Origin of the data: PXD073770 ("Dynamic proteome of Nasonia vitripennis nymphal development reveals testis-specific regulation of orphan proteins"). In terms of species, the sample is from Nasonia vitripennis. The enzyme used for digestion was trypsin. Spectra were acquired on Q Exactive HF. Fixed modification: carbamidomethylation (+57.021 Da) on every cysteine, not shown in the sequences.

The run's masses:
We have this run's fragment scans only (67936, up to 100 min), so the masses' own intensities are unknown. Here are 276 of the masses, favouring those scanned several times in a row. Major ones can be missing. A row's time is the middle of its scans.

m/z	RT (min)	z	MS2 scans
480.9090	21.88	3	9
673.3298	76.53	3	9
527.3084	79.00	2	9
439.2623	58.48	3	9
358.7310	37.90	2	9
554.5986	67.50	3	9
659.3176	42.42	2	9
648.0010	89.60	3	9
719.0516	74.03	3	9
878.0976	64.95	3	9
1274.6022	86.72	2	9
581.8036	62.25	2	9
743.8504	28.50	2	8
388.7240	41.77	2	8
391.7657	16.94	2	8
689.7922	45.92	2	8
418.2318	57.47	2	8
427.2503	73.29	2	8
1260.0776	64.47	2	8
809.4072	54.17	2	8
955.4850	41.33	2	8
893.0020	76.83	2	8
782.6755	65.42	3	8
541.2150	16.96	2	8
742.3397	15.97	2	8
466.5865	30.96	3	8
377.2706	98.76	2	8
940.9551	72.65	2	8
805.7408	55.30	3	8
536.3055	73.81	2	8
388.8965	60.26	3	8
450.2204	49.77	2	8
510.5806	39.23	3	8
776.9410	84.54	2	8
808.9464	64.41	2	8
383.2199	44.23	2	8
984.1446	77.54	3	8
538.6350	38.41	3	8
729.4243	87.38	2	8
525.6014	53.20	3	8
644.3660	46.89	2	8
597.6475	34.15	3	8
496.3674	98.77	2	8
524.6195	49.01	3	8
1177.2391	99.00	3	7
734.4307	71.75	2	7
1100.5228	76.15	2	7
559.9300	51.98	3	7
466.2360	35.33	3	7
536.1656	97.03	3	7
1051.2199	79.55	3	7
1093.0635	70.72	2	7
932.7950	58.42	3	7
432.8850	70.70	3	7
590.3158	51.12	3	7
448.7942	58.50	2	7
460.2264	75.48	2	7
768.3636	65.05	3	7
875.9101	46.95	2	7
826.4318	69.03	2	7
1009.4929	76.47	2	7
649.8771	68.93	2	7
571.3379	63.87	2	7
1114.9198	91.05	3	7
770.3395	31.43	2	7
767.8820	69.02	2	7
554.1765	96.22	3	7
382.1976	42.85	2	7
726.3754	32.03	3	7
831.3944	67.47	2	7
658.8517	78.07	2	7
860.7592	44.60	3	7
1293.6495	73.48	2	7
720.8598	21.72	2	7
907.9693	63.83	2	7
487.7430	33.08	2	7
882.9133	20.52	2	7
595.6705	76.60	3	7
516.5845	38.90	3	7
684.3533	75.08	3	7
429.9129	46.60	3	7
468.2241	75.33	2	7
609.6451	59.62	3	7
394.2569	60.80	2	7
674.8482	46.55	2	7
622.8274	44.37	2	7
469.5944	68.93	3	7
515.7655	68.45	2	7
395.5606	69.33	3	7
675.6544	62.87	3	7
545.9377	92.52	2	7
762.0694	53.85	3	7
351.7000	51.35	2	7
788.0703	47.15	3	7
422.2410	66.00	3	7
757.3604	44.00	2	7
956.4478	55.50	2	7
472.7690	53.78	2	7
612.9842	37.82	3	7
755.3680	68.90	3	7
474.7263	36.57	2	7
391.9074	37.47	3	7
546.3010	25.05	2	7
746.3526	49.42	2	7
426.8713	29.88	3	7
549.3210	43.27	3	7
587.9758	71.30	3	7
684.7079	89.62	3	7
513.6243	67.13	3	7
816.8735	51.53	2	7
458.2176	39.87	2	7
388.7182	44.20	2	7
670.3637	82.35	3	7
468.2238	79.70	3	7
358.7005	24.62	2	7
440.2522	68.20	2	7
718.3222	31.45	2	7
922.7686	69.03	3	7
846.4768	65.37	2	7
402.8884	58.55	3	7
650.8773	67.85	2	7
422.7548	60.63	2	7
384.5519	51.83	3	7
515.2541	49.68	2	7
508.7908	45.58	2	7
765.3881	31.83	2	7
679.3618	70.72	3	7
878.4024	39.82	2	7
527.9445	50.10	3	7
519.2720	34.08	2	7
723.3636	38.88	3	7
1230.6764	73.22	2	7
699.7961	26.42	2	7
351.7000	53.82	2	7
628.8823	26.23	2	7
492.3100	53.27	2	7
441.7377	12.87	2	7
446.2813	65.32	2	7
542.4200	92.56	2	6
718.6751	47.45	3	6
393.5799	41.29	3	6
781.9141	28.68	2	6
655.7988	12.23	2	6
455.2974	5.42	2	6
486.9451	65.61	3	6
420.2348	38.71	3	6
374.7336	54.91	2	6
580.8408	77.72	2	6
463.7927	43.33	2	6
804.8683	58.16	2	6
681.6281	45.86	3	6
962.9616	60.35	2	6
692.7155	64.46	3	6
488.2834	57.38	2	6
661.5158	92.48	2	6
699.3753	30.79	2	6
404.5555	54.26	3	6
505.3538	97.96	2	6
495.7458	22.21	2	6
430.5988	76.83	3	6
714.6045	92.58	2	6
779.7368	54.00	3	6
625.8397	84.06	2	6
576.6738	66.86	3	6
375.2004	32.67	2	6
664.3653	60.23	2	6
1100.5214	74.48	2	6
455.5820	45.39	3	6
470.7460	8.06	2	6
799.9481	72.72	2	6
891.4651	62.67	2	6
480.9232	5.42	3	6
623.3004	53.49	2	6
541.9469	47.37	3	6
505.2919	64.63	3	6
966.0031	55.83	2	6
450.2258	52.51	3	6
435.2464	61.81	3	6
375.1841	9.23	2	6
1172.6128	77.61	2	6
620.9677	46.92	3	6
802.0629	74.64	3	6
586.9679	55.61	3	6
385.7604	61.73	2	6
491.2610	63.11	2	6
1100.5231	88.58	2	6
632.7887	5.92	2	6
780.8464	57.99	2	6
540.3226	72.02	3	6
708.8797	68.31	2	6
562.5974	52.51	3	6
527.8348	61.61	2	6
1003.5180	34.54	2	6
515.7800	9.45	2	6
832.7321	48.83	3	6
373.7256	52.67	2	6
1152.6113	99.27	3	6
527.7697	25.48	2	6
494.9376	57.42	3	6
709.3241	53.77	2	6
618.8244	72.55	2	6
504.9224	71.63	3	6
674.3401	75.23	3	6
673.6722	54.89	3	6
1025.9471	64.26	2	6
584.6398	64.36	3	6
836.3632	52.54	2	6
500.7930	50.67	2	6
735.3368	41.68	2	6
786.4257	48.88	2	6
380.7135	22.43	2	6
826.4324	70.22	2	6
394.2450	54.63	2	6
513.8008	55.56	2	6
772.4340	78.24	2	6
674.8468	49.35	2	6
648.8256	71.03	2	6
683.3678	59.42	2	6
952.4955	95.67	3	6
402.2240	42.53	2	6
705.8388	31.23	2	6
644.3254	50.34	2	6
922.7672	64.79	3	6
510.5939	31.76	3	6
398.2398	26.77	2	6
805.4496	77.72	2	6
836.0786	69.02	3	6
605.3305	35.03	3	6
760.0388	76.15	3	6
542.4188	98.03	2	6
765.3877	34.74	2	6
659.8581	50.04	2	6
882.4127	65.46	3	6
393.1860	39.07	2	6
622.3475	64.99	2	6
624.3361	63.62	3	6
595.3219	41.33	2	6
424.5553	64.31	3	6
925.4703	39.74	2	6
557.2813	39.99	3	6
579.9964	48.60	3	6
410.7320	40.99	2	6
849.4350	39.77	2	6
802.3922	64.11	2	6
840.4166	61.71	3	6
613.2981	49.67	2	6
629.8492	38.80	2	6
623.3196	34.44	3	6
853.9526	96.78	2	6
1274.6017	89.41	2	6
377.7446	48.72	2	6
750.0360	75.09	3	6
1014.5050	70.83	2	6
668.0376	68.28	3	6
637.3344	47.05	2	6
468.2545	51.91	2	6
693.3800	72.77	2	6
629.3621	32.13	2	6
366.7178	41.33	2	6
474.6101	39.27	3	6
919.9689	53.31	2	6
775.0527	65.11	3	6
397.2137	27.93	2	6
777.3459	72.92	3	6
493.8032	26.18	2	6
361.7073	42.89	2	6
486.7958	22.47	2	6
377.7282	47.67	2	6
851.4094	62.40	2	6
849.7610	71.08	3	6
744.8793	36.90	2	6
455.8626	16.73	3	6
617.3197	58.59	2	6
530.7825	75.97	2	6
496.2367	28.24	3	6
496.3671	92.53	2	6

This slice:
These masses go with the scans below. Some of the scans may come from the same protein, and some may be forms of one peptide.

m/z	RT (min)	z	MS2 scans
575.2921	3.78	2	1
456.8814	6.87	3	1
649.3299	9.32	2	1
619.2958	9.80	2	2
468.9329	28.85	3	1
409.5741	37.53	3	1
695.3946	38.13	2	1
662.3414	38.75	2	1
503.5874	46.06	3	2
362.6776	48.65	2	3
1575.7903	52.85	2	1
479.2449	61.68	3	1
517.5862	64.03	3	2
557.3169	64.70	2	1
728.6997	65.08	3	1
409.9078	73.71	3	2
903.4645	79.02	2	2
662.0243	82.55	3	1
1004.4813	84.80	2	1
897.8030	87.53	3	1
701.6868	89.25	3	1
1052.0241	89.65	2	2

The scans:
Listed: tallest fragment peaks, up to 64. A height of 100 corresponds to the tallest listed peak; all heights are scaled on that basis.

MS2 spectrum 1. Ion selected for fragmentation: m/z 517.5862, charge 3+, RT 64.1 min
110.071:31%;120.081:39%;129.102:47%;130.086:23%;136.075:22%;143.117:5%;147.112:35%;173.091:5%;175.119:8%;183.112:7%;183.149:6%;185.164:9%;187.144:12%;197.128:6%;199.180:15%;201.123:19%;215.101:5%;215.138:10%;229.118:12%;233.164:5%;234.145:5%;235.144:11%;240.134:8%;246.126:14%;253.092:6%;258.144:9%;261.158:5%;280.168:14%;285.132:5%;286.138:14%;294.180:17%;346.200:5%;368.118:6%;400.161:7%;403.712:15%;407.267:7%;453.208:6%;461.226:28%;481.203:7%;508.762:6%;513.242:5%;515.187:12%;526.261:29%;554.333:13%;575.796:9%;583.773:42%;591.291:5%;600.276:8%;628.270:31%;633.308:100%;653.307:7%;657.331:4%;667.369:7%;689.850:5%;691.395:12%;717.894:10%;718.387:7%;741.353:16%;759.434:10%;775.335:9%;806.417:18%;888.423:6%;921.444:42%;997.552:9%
Rank 1: DGIVDETFDLRRD
Match confidence: 0.90
Protein: Proteasome subunit beta type-1 (100121041, A0A7M7GFD8)
Peak annotations: imm. F at 120.081 | a3 at 258.144 | y4 2+ at 280.168 | b3 at 286.138 | y8 2+ at 526.261 | y9 2+ at 583.773 | y10 2+ at 633.308 | y5-NH3 at 657.331 | y11 2+ at 689.850

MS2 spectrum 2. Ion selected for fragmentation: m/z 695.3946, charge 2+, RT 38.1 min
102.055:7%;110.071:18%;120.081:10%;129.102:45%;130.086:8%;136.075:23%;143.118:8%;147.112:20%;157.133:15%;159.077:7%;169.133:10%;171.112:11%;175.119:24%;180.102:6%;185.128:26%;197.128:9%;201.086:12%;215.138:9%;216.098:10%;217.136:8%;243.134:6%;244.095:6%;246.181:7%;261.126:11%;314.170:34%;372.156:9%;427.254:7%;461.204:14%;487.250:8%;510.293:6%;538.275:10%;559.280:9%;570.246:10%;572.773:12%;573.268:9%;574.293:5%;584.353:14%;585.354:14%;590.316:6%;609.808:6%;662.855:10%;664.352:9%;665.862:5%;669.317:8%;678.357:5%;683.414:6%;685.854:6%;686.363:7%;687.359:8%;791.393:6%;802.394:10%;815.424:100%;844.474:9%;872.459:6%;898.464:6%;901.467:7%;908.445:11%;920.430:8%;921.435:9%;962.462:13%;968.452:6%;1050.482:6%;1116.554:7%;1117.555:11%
Rank 1: unassigned
A peptide near this m/z would explain some peaks: IAELM(ox)PGASGAEVK (2+, m/z 694.86): y1 at 147.112 | b2 at 185.128 | y2 at 246.181 | b3 at 314.170 | b4 at 427.254 | b5 at 574.293 | y6 at 590.316 | y9 at 815.424 | y10 at 962.462

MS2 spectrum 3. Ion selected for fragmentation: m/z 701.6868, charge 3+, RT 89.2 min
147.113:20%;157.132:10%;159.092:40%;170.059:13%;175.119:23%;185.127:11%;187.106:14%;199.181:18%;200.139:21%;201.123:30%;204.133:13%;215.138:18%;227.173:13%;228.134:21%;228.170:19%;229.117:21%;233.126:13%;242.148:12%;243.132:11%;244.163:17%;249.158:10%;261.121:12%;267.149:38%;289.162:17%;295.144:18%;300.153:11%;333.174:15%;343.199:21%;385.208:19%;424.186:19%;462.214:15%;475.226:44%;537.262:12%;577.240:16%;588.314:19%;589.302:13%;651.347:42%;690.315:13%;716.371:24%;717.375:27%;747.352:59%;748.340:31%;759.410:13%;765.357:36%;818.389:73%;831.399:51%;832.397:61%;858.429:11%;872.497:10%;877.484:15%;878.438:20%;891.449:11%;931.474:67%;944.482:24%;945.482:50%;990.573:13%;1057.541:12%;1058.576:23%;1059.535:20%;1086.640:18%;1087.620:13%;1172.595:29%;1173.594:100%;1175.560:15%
Rank 1: FFPYYINNILAGLDEEGK
Match confidence: 0.99
Protein: Proteasome subunit beta type-1 (100121041, A0A7M7GFD8)
Peak annotations: y1 at 147.113 | y2-NH3 at 187.106 | y2 at 204.133 | int. LAG at 242.148 | a2 at 267.149 | b2 at 295.144 | y3 at 333.174 | int. PYY at 424.186 | y4 at 462.214 | y5 at 577.240 | y7 at 747.352 | int. PYYINN at 765.357 | y8 at 818.389 | b6 at 831.399 | y9 at 931.474 | b9 at 1172.595

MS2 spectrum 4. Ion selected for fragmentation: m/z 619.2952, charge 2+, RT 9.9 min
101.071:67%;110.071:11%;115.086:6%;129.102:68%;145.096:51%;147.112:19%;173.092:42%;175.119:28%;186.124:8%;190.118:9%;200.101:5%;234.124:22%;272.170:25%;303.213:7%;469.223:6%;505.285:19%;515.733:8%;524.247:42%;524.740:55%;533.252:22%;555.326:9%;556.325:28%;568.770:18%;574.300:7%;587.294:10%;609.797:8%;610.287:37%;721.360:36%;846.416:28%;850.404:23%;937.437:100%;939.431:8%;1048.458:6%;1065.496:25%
Rank 1: TAQSESEAMKR
Match confidence: 0.99
Protein: Transcription elongation factor SPT5 (A0A7M7R1R1)
Peak annotations: imm. Q at 101.071 | a2 at 145.096 | b2 at 173.092 | y1 at 175.119 | int. AQ at 200.101 | y2 at 303.213 | y8 2+ at 469.223 | y4 at 505.285 | y9-H2O 2+ at 524.247 | y9-NH3 2+ at 524.740 | y9 2+ at 533.252 | y10 2+ at 568.770 | prec-H2O 2+ at 610.287 | y6 at 721.360 | y7 at 850.404 | y8 at 937.437 | y9 at 1065.496

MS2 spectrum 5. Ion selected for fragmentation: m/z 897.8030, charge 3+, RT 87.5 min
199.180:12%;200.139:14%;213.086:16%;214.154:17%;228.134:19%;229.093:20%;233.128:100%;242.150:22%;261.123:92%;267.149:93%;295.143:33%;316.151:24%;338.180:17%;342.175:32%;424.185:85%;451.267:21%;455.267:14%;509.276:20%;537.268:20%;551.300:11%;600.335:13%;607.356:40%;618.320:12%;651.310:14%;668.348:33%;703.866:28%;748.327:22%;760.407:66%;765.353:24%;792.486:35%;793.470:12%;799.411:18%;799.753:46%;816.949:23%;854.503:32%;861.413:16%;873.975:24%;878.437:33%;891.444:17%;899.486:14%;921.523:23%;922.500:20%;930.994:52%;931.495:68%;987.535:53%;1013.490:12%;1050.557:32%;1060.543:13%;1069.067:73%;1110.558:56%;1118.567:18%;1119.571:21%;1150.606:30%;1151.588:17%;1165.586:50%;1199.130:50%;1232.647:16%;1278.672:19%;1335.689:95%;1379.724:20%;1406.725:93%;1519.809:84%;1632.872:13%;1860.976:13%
Against scan 3, the neutral mass is about 588.35 Da heavier. Recurring here: that scan's b2. Shifted by that mass: scan 3's y3 to 921.523 (y8 here), y4 to 1050.557 (y9 here), y5 to 1165.586 (y10 here), y7 to 1335.689 (y12 here), y8 to 1406.725 (y13 here).
Rank 1: FFPYYINNILAGLDEEGKGVIYR
Match confidence: 0.99
Protein: Proteasome subunit beta type-1 (100121041, A0A7M7GFD8)
Peak annotations: int. IN-CO at 200.139 | int. IN at 228.134 | int. NN at 229.093 | int. PY-CO at 233.128 | int. LAG at 242.150 | int. PY at 261.123 | a2 at 267.149 | b2 at 295.143 | y2 at 338.180 | int. INN at 342.175 | int. PYY at 424.185 | y3 at 451.267 | int. PYYI at 537.268 | y5 at 607.356 | int. PYYIN at 651.310 | y12 2+ at 668.348 | y13 2+ at 703.866 | y14 2+ at 760.407 | int. PYYINN at 765.353 | y21 3+ at 799.753 | y15 2+ at 816.949 | y16 2+ at 873.975 | y8 at 921.523 | y17 2+ at 930.994 | y17 2+ isotope at 931.495 | y18 2+ at 987.535 | y9 at 1050.557 | y19-NH3 2+ at 1060.543 | y19 2+ at 1069.067 | y20 2+ at 1150.606 | y10 at 1165.586 | y21 2+ at 1199.130 | y11 at 1278.672 | y12 at 1335.689 | y13 at 1406.725 | y14 at 1519.809 | y17 at 1860.976

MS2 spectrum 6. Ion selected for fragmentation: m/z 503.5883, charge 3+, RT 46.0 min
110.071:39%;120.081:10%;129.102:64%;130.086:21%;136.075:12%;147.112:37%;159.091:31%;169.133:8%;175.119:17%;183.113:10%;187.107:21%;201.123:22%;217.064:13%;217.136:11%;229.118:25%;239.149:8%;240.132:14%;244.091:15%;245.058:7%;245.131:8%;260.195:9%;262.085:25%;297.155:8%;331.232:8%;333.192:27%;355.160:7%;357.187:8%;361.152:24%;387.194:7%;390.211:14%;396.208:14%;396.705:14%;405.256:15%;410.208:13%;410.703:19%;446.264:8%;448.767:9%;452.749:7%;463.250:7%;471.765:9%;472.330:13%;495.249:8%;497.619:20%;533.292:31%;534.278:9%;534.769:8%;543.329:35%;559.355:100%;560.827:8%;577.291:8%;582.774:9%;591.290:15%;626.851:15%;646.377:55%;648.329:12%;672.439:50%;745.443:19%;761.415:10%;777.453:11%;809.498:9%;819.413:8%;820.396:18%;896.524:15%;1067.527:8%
Rank 1: IDVNGDNTHPLWK
Match confidence: 0.99
Protein: Glutathione peroxidase (100677983, A0A7M7HDW6)
Peak annotations: imm. H at 110.071 | y1-H2O at 129.102 | y1-NH3 at 130.086 | y1 at 147.112 | imm. W at 159.091 | a2 at 201.123 | b2 at 229.118 | y2 at 333.192 | y4 at 543.329 | y10-NH3 2+ at 582.774 | y10 2+ at 591.290 | y9 at 1067.527

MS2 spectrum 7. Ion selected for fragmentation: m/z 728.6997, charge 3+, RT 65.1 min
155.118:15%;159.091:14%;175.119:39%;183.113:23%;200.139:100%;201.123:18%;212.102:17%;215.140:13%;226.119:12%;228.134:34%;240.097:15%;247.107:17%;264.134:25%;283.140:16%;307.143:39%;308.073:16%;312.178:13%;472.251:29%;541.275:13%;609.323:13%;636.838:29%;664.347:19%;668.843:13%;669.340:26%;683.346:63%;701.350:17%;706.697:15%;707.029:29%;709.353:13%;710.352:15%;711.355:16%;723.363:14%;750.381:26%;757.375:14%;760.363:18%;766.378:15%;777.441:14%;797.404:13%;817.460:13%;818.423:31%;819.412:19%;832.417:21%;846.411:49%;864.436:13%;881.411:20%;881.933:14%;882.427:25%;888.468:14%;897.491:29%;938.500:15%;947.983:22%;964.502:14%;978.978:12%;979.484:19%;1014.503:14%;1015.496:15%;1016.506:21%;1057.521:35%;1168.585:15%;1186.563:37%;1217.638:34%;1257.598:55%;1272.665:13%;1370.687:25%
Rank 1: NLTEDQLLAECGITNSIHR
Match confidence: 0.90
Protein: ADP-ribosyl cyclase/cyclic ADP-ribose hydrolase (A0A7M7Q3Z8)
Peak annotations: y1 at 175.119 | a2 at 200.139 | b2 at 228.134 | y2 at 312.178 | y6-NH3 at 710.352 | y14-H2O 2+ at 797.404 | y8 at 897.491 | y17 2+ at 978.978 | y17 2+ isotope at 979.484 | y9 at 1057.521 | y10 at 1186.563 | y11 at 1257.598 | y12 at 1370.687

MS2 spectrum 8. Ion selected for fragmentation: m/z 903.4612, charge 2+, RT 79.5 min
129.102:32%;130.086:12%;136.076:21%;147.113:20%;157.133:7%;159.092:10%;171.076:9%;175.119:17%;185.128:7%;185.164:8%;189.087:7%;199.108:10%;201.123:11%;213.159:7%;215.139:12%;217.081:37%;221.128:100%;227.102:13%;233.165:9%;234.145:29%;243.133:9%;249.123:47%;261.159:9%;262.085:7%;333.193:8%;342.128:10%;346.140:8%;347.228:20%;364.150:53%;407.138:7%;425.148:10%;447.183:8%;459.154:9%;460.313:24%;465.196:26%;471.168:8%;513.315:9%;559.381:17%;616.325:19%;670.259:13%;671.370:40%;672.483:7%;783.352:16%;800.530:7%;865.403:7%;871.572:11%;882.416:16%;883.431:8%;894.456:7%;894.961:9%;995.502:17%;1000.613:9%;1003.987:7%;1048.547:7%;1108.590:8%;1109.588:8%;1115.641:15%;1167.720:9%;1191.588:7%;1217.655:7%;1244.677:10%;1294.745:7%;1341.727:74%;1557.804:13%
Rank 1: TFDTPEDEAQIVLLSK
Match confidence: 0.99
Protein: N-acetylneuraminate lyase (100124084, A0A7M7QZU3)
Peak annotations: y1-H2O at 129.102 | y1-NH3 at 130.086 | y1 at 147.113 | int. IV-CO at 185.164 | int. DT-CO at 189.087 | int. TP at 199.108 | int. LS at 201.123 | int. IV at 213.159 | int. DT at 217.081 | a2 at 221.128 | int. PE at 227.102 | y2 at 234.145 | b2 at 249.123 | int. PED at 342.128 | b3-H2O at 346.140 | y3 at 347.228 | b3 at 364.150 | b4-H2O at 447.183 | y4 at 460.313 | b4 at 465.196 | y5 at 559.381 | y12 2+ at 671.370 | y7 at 800.530 | y8 at 871.572 | prec-H2O 2+ at 894.456 | prec-NH3 2+ at 894.961 | y9 at 1000.613 | y10 at 1115.641 | y11 at 1244.677 | y12 at 1341.727 | y14 at 1557.804

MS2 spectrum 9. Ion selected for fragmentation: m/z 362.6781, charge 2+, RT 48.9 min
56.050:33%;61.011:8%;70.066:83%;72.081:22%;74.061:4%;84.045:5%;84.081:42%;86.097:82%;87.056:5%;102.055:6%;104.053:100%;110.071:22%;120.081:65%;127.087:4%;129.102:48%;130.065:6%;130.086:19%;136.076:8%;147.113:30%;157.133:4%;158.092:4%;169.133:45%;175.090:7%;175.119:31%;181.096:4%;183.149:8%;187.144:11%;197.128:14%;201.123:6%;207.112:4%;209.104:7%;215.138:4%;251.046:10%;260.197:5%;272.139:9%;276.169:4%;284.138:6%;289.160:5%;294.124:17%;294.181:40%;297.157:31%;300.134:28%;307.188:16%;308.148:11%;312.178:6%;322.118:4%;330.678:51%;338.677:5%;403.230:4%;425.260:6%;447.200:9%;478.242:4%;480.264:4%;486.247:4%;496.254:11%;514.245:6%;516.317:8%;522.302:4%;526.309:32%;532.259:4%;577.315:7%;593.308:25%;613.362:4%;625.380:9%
Rank 1: none found

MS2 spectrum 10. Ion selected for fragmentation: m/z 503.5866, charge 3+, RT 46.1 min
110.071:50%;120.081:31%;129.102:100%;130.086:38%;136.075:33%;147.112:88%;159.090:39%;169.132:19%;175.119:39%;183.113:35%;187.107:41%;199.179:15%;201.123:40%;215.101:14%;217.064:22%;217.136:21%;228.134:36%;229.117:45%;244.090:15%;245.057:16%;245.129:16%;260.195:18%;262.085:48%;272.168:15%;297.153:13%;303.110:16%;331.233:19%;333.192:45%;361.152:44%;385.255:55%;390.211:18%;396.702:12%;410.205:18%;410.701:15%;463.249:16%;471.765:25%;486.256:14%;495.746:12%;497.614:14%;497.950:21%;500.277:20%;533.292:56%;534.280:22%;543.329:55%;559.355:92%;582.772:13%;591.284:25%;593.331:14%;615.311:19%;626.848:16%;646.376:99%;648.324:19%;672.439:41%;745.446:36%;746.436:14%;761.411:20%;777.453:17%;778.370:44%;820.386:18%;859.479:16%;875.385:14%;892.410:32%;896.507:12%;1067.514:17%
The same precursor as scan 6 and at about the same time. The peaks in common include that scan's b2, y1, y2, y4, y9 and y10 2+.
Rank 1: IDVNGDNTHPLWK
Match confidence: 0.99
Protein: Glutathione peroxidase (100677983, A0A7M7HDW6)
Peak annotations: imm. H at 110.071 | y1-H2O at 129.102 | y1-NH3 at 130.086 | y1 at 147.112 | imm. W at 159.090 | a2 at 201.123 | b2 at 229.117 | y4 2+ at 272.168 | y2 at 333.192 | int. HPLW at 534.280 | y4 at 543.329 | y10-NH3 2+ at 582.772 | y10 2+ at 591.284 | y9 at 1067.514
Probably mixed in: INYDDPLR (2+, m/z 503.25): y1 at 175.119 | b2 at 228.134 | y3 at 385.255 | y5 at 615.311 | y6 at 778.370 | y7 at 892.410

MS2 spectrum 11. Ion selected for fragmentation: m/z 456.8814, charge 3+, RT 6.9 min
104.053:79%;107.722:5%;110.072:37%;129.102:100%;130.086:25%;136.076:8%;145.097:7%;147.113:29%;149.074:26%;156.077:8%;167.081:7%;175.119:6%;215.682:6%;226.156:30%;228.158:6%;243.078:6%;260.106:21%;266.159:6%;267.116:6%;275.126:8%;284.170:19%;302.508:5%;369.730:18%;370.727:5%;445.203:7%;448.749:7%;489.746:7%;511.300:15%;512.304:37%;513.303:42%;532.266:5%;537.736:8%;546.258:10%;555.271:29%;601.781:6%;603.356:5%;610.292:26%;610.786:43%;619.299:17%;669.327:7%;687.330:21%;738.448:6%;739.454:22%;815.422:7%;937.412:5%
Rank 1: MQMYKHEHHK
Match confidence: 0.99
Protein: Proteasome subunit beta type-1 (100121041, A0A7M7GFD8)
Peak annotations: imm. M at 104.053 | imm. H at 110.072 | y1-H2O at 129.102 | y1-NH3 at 130.086 | imm. Y at 136.076 | y1 at 147.113 | b2-NH3 at 243.078 | b2 at 260.106 | y2-H2O at 266.159 | int. HH at 275.126 | y2 at 284.170 | y7 2+ at 489.746 | y4-H2O at 532.266 | y8-H2O 2+ at 546.258 | y8 2+ at 555.271 | y9-H2O 2+ at 610.292 | y9-NH3 2+ at 610.786 | y9 2+ at 619.299 | y5-H2O at 669.327 | y5 at 687.330 | y6 at 815.422

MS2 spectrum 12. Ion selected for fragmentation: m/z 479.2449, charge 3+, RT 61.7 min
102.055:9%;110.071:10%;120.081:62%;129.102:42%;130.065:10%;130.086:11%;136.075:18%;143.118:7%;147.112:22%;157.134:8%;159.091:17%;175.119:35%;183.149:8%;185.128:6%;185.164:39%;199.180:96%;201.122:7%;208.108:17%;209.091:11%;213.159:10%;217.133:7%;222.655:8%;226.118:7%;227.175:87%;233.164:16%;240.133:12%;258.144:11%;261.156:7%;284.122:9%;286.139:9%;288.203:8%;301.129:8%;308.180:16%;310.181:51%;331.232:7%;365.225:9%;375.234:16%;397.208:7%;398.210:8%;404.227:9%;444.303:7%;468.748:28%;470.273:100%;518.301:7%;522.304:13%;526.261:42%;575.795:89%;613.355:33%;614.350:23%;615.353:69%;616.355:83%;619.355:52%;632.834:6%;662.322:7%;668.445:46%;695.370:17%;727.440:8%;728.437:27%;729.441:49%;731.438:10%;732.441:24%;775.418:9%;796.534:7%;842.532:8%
Relative to scan 1, the neutral mass is about 115.02 Da lighter. Recurring here: scan 1's b3. Shifted by that mass, divided by the ion's charge: that scan's y4 2+ to 222.655 (y3 2+ here), y8 2+ to 468.748 (y7 2+ here), y9 2+ to 526.261 (y8 2+ here), y10 2+ to 575.795 (y9 2+ here).
Rank 1: DGIVDETFDLRR
Match confidence: 0.99
Protein: Proteasome subunit beta type-1 (100121041, A0A7M7GFD8)
Peak annotations: imm. E at 102.055 | imm. F at 120.081 | y1 at 175.119 | y3 2+ at 222.655 | a3 at 258.144 | b3 at 286.139 | y6 2+ at 404.227 | y3 at 444.303 | y7 2+ at 468.748 | y8 2+ at 526.261 | y9 2+ at 575.795

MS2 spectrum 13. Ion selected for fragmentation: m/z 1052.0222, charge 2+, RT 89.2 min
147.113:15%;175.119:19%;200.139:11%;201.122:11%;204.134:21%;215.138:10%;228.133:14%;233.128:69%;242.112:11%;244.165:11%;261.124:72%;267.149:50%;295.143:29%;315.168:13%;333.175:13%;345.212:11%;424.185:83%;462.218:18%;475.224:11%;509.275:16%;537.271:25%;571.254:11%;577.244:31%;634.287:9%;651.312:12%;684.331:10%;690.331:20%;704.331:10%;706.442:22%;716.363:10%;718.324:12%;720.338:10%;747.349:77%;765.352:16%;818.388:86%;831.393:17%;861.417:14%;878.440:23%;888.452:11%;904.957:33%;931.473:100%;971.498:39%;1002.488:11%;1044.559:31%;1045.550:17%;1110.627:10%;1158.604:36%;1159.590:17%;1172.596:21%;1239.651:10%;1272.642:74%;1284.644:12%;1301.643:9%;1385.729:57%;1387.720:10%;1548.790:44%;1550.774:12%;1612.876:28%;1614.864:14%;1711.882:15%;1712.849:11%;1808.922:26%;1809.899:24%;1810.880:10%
Same neutral mass as scan 3, at another charge and at about the same time. The peaks in common include that scan's y1, y2, y3, y4, y5, y7, y8 and y9.
Rank 1: FFPYYINNILAGLDEEGK
Match confidence: 0.99
Protein: Proteasome subunit beta type-1 (100121041, A0A7M7GFD8)
Peak annotations: y1 at 147.113 | int. IN-CO at 200.139 | y2 at 204.134 | int. IN at 228.133 | int. PY-CO at 233.128 | int. PY at 261.124 | a2 at 267.149 | b2 at 295.143 | y3-H2O at 315.168 | y3 at 333.175 | int. PYY at 424.185 | y4 at 462.218 | int. PYYI at 537.271 | int. FPYY at 571.254 | y5 at 577.244 | int. PYYIN at 651.312 | y6 at 690.331 | b5 at 718.324 | y7 at 747.349 | int. PYYINN at 765.352 | y8 at 818.388 | y16 2+ at 904.957 | y9 at 931.473 | y10 at 1044.559 | y11 at 1158.604 | y12 at 1272.642 | y13 at 1385.729 | y14 at 1548.790 | y16 at 1808.922

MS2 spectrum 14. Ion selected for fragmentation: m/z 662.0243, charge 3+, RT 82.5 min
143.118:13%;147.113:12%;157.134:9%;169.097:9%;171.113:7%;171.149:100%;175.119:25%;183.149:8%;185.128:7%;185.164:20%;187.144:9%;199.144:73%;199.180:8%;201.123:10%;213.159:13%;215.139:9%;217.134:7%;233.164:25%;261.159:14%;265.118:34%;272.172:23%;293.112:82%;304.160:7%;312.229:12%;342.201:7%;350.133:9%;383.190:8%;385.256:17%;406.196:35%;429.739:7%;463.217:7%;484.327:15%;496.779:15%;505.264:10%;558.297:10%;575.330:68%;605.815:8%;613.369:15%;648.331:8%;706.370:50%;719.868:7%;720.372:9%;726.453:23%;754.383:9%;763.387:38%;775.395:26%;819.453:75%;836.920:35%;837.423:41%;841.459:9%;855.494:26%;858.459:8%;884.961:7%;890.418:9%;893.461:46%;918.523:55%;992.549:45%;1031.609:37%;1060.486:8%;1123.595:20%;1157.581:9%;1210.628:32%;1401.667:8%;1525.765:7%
Rank 1: VVLFSDLSMHELEVLPR
Match confidence: 0.99
Protein: Transcription elongation factor SPT5 (A0A7M7R1R1)
Peak annotations: a2 at 171.149 | y1 at 175.119 | int. VL-CO at 185.164 | b2 at 199.144 | int. LS at 201.123 | int. VL at 213.159 | int. LF-CO at 233.164 | int. LF at 261.159 | y2 at 272.172 | b3 at 312.229 | int. LEV at 342.201 | int. FSD at 350.133 | y3 at 385.256 | int. LFSD at 463.217 | y4 at 484.327 | y8 2+ at 496.779 | y10 2+ at 605.815 | y5 at 613.369 | y12 2+ at 719.868 | y12 2+ isotope at 720.372 | y6 at 726.453 | y13-H2O 2+ at 754.383 | y13 2+ at 763.387 | y14 2+ at 836.920 | y14 2+ isotope at 837.423 | y7 at 855.494 | y15 2+ at 893.461 | y8 at 992.549 | y9 at 1123.595 | y10 at 1210.628 | y13 at 1525.765

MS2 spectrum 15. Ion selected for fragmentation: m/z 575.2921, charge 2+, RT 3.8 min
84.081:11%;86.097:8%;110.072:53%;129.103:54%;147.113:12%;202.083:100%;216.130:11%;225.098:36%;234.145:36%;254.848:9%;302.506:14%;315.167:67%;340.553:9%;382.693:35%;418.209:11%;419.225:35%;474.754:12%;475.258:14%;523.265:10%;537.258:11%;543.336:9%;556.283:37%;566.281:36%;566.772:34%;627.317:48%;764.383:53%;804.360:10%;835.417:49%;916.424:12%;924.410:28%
Rank 1: SNLAHAHGQSK
Match confidence: 0.99
Protein: ADP-ribosyl cyclase/cyclic ADP-ribose hydrolase (A0A7M7Q3Z8)
Peak annotations: imm. K-NH3 at 84.081 | imm. L/I at 86.097 | imm. H at 110.072 | y1-H2O at 129.103 | y1 at 147.113 | b2 at 202.083 | y2-H2O at 216.130 | y2 at 234.145 | b3 at 315.167 | y7 2+ at 382.693 | y8 2+ at 418.209 | y4 at 419.225 | y9 2+ at 474.754 | y9 2+ isotope at 475.258 | b5 at 523.265 | y5 at 556.283 | prec-H2O 2+ at 566.281 | prec-NH3 2+ at 566.772 | y6 at 627.317 | y7 at 764.383 | y8 at 835.417

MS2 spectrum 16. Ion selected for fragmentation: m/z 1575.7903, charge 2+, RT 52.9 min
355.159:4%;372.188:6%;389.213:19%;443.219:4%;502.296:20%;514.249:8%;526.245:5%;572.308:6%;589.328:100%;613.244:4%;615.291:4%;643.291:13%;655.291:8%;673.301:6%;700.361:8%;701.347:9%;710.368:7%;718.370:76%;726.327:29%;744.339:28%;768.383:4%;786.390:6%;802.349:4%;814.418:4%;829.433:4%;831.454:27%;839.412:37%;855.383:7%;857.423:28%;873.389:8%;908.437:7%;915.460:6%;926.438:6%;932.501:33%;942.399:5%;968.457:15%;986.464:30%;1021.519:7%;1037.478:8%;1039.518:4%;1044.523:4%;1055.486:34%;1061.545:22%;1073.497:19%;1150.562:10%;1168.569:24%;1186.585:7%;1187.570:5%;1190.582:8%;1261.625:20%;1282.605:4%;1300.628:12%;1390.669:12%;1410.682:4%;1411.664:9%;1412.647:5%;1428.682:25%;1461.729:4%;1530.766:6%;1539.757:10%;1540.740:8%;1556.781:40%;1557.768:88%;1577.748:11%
Rank 1: unassigned

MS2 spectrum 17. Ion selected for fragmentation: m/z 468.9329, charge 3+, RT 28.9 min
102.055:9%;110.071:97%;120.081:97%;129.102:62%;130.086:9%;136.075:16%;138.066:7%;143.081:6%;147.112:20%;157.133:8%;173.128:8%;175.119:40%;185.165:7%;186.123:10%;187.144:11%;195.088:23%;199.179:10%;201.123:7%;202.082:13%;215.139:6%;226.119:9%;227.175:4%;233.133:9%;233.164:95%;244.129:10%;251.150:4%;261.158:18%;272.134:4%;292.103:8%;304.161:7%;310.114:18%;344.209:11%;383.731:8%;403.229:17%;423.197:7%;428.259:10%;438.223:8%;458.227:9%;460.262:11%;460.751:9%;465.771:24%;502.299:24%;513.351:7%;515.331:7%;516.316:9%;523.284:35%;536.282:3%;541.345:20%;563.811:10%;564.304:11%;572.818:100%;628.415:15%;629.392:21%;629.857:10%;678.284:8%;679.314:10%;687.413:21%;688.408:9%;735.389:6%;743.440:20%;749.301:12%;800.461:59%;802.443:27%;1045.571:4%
Rank 1: FIVDKDGKVVER
Match confidence: 0.99
Protein: Glutathione peroxidase (100677983, A0A7M7HDW6)
Peak annotations: imm. E at 102.055 | imm. F at 120.081 | y1 at 175.119 | int. GK at 186.123 | a2 at 233.164 | int. DK at 244.129 | b2 at 261.158 | y2 at 304.161 | y6 2+ at 344.209 | y3 at 403.229 | int. VDKD at 458.227 | y8 2+ at 465.771 | y4 at 502.299 | y9 2+ at 523.284 | y10-H2O 2+ at 563.811 | y10-NH3 2+ at 564.304 | y10 2+ at 572.818 | y6 at 687.413 | y7 at 802.443 | y9 at 1045.571
Probably mixed in: HGDLLLNR (2+, m/z 469.26): b2 at 195.088 | b3 at 310.114 | b4 at 423.197 | y4 at 515.331 | b5 at 536.282 | y5 at 628.415 | y6 at 743.440 | y7 at 800.461

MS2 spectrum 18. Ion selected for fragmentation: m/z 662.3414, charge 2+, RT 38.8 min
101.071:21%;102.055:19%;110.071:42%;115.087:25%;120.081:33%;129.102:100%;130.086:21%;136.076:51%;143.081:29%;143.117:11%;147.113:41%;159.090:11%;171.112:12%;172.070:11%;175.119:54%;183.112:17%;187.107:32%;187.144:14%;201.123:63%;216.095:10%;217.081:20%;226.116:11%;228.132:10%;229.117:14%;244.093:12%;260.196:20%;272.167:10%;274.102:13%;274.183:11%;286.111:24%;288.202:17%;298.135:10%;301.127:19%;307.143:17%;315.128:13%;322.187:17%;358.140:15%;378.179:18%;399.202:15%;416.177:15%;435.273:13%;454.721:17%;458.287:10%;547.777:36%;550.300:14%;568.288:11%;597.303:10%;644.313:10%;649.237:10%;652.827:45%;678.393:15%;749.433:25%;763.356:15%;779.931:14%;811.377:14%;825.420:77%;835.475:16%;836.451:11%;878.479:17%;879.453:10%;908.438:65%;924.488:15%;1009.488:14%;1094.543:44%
Rank 1: EVSEEAKDFIR at M+1
Match confidence: 0.90
Protein: non-specific serine/threonine protein kinase (A0A7M7T6N7)
Peak annotations: a1 at 102.055 | imm. F at 120.081 | y1 at 175.119 | a2 at 201.123 | b2 at 229.117 | y2 at 288.202 | b3-H2O at 298.135 | b7-H2O 2+ at 378.179 | y3 at 435.273 | y9 2+ at 547.777 | y4 at 550.300 | y10 2+ at 597.303 | prec-H2O 2+ at 652.827 | y5 at 678.393 | y6 at 749.433 | y7 at 878.479 | y9 at 1094.543

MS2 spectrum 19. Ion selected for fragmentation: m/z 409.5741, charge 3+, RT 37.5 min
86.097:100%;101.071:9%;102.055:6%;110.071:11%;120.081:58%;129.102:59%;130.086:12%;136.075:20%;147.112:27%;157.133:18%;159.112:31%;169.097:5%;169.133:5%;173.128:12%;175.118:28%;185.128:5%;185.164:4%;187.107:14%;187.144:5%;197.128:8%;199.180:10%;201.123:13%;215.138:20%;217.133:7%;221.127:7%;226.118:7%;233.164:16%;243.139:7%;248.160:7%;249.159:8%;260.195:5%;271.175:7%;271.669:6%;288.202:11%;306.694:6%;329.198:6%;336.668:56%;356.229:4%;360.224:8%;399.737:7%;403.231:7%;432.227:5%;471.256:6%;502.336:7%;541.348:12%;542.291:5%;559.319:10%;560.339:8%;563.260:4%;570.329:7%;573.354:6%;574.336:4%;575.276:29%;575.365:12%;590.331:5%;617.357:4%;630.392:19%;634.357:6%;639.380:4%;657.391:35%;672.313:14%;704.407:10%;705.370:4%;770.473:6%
Rank 1: VDNKIPSLGGVK
Match confidence: 0.90
Protein: N-acetylneuraminate lyase (100124084, A0A7M7QZU3)
Peak annotations: imm. L/I at 86.097 | y1-H2O at 129.102 | y1-NH3 at 130.086 | y1 at 147.112 | a2 at 187.107 | y6-H2O 2+ at 271.669 | y7 2+ at 329.198 | int. NKI at 356.229 | y4 at 360.224 | int. DNKI at 471.256 | y6 at 560.339 | b5 at 570.329 | y7-H2O at 639.380 | y7 at 657.391 | y8 at 770.473

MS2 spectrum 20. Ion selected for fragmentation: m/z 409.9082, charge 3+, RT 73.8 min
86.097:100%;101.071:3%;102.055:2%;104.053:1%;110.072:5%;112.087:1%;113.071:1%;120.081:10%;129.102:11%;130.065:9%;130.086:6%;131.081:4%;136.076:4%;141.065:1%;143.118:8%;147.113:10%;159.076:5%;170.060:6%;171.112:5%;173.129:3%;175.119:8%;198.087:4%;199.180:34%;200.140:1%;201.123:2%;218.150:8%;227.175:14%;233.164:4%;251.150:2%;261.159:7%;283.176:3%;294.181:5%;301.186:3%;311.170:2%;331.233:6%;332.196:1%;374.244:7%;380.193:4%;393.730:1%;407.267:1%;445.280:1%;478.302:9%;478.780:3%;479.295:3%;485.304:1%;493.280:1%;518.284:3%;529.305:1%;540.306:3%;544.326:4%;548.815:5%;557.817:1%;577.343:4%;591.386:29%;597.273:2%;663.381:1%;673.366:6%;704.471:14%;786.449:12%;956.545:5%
Rank 1: IGTGILEHLFK
Match confidence: 0.99
Protein: ADP-ribosyl cyclase/cyclic ADP-ribose hydrolase (A0A7M7Q3Z8)
Peak annotations: imm. L/I at 86.097 | imm. E at 102.055 | imm. H at 110.072 | imm. F at 120.081 | y1-H2O at 129.102 | y1-NH3 at 130.086 | int. GT-CO at 131.081 | int. GT-H2O at 141.065 | a2 at 143.118 | y1 at 147.113 | int. GT at 159.076 | b2 at 171.112 | int. IL-CO at 199.180 | int. IL at 227.175 | int. LF-CO at 233.164 | int. HL at 251.150 | int. LF at 261.159 | y2 at 294.181 | b4-H2O at 311.170 | int. LEH at 380.193 | y6 2+ at 393.730 | y3 at 407.267 | y8 2+ at 478.780 | int. ILEH at 493.280 | y9 2+ at 529.305 | y4 at 544.326 | y10-H2O 2+ at 548.815 | y10 2+ at 557.817 | y5 at 673.366 | y6 at 786.449 | y8 at 956.545

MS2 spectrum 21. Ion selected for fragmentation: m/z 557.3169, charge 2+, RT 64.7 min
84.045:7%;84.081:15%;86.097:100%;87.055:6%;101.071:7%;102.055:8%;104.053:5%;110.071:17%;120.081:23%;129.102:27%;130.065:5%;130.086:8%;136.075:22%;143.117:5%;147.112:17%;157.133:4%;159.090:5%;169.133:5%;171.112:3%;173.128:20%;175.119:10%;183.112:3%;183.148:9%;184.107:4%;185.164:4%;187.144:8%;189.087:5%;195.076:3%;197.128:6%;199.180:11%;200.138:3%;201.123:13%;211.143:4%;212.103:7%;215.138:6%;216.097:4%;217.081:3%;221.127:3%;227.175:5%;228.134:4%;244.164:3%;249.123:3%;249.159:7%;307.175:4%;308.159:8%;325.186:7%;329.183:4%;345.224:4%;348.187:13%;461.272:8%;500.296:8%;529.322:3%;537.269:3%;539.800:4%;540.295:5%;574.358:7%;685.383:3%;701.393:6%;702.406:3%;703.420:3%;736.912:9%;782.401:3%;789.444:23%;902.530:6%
Rank 1: NPLSQLIGGSK
Match confidence: 0.99
Protein: ADP-ribosyl cyclase/cyclic ADP-ribose hydrolase (A0A7M7Q3Z8)
Peak annotations: imm. Q-NH3 at 84.045 | imm. K-NH3 at 84.081 | imm. L/I at 86.097 | a1 at 87.055 | imm. Q at 101.071 | y1-H2O at 129.102 | y1-NH3 at 130.086 | int. IG-CO at 143.117 | y1 at 147.112 | int. IG at 171.112 | int. LS-CO at 173.128 | int. LS-H2O at 183.112 | int. PL-CO at 183.148 | a2 at 184.107 | b2-NH3 at 195.076 | int. LI-CO at 199.180 | int. LS at 201.123 | int. PL at 211.143 | b2 at 212.103 | int. SQ at 216.097 | int. LI at 227.175 | int. IGG at 228.134 | b3-H2O at 307.175 | b3-NH3 at 308.159 | b3 at 325.186 | int. LSQ at 329.183 | y4 at 348.187 | y5 at 461.272 | y10 2+ at 500.296 | y6 at 574.358 | y7-NH3 at 685.383 | y7 at 702.406 | y8 at 789.444 | y9 at 902.530

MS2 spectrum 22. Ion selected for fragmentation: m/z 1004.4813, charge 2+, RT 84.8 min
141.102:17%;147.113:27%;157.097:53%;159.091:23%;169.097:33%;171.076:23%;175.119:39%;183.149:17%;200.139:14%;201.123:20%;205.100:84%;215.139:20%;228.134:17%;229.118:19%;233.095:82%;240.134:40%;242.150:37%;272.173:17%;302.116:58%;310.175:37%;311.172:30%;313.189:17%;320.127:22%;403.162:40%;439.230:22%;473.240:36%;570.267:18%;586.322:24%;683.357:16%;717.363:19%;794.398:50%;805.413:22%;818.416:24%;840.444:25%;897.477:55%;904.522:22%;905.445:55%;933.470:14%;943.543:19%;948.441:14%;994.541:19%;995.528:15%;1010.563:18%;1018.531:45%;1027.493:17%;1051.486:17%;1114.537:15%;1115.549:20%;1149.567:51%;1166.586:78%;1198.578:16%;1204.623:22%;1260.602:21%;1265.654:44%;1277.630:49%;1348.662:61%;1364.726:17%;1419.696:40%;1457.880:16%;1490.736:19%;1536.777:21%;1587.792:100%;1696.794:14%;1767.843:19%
Rank 1: TMSTPAAAQMLSTMLYYK
Match confidence: 0.99
Protein: Proteasome subunit beta type-1 (100121041, A0A7M7GFD8)
Peak annotations: int. PA-CO at 141.102 | y1 at 147.113 | int. PA at 169.097 | int. LS at 201.123 | a2 at 205.100 | b2 at 233.095 | int. PAA at 240.134 | b3-H2O at 302.116 | y2 at 310.175 | int. PAAA at 311.172 | b3 at 320.127 | b4-H2O at 403.162 | int. PAAAQ at 439.230 | y3 at 473.240 | int. PAAAQM at 570.267 | y4 at 586.322 | y5 at 717.363 | y14 2+ at 794.398 | y6 at 818.416 | y7 at 905.445 | y8 at 1018.531 | y9 at 1149.567 | y10-NH3 at 1260.602 | y10 at 1277.630 | y11 at 1348.662 | y12 at 1419.696 | y13 at 1490.736 | y14 at 1587.792

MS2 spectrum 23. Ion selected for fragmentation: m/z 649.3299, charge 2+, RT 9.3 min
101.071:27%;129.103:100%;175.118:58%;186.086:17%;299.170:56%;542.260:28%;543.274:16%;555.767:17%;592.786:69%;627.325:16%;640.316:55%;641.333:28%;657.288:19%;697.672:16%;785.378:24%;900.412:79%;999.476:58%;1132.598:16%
Rank 1: LGQVDKDHTER
Match confidence: 0.99
Protein: uridine/cytidine kinase (100121526, A0A7M7GEK2)
Peak annotations: imm. Q at 101.071 | y1 at 175.118 | int. GQ at 186.086 | b3 at 299.170 | y4 at 542.260 | y9-NH3 2+ at 555.767 | y10 2+ at 592.786 | prec-H2O 2+ at 640.316 | y5 at 657.288 | y6 at 785.378 | y7 at 900.412 | y8 at 999.476

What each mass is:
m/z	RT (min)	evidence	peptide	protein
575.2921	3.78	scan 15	SNLAHAHGQSK	ADP-ribosyl cyclase/cyclic ADP-ribose hydrolase (A0A7M7Q3Z8)
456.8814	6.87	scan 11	MQMYKHEHHK	Proteasome subunit beta type-1 (A0A7M7GFD8)
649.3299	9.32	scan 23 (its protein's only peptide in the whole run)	LGQVDKDHTER	uridine/cytidine kinase (A0A7M7GEK2) (rests on one peptide)
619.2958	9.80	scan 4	TAQSESEAMKR	Transcription elongation factor SPT5 (A0A7M7R1R1)
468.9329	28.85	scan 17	FIVDKDGKVVER	Glutathione peroxidase (A0A7M7HDW6)
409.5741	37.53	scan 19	VDNKIPSLGGVK	N-acetylneuraminate lyase (A0A7M7QZU3)
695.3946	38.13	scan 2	unassigned	-
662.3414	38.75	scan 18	EVSEEAKDFIR at M+1	non-specific serine/threonine protein kinase (A0A7M7T6N7)
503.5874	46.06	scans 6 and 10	IDVNGDNTHPLWK	Glutathione peroxidase (A0A7M7HDW6)
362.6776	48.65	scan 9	unassigned	-
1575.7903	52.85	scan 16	unassigned	-
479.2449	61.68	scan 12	DGIVDETFDLRR	Proteasome subunit beta type-1 (A0A7M7GFD8)
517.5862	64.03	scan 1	DGIVDETFDLRRD	Proteasome subunit beta type-1 (A0A7M7GFD8)
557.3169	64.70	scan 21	NPLSQLIGGSK	ADP-ribosyl cyclase/cyclic ADP-ribose hydrolase (A0A7M7Q3Z8)
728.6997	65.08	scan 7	NLTEDQLLAECGITNSIHR	ADP-ribosyl cyclase/cyclic ADP-ribose hydrolase (A0A7M7Q3Z8)
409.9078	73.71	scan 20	IGTGILEHLFK	ADP-ribosyl cyclase/cyclic ADP-ribose hydrolase (A0A7M7Q3Z8)
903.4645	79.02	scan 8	TFDTPEDEAQIVLLSK	N-acetylneuraminate lyase (A0A7M7QZU3)
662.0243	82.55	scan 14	VVLFSDLSMHELEVLPR	Transcription elongation factor SPT5 (A0A7M7R1R1)
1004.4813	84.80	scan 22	TMSTPAAAQMLSTMLYYK	Proteasome subunit beta type-1 (A0A7M7GFD8)
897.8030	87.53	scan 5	FFPYYINNILAGLDEEGKGVIYR	Proteasome subunit beta type-1 (A0A7M7GFD8)
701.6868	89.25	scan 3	FFPYYINNILAGLDEEGK	Proteasome subunit beta type-1 (A0A7M7GFD8)
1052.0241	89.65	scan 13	FFPYYINNILAGLDEEGK	Proteasome subunit beta type-1 (A0A7M7GFD8)

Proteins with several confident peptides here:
- Scans 1, 3, 5, 11, 12, 13 and 22: 6 peptides of Proteasome subunit beta type-1 (100121041, A0A7M7GFD8). These scans cover residues 95-122, 124-146 and 224-236 of its 236 residues.
- Scans 4 and 14: 2 peptides of Transcription elongation factor SPT5 (A0A7M7R1R1). These scans cover residues 402-412 and 590-606 of its 1164 residues.
- Scans 6, 10 and 17: 2 peptides of Glutathione peroxidase (100677983, A0A7M7HDW6). These scans cover residues 132-144 and 165-176 of its 194 residues.
- Scans 7, 15, 20 and 21: 4 peptides of ADP-ribosyl cyclase/cyclic ADP-ribose hydrolase (A0A7M7Q3Z8). These scans cover residues 304-314, 476-486, 603-613 and 805-823 of its 1047 residues.
- Scans 8 and 19: 2 peptides of N-acetylneuraminate lyase (100124084, A0A7M7QZU3). These scans cover residues 164-175 and 290-305 of its 310 residues.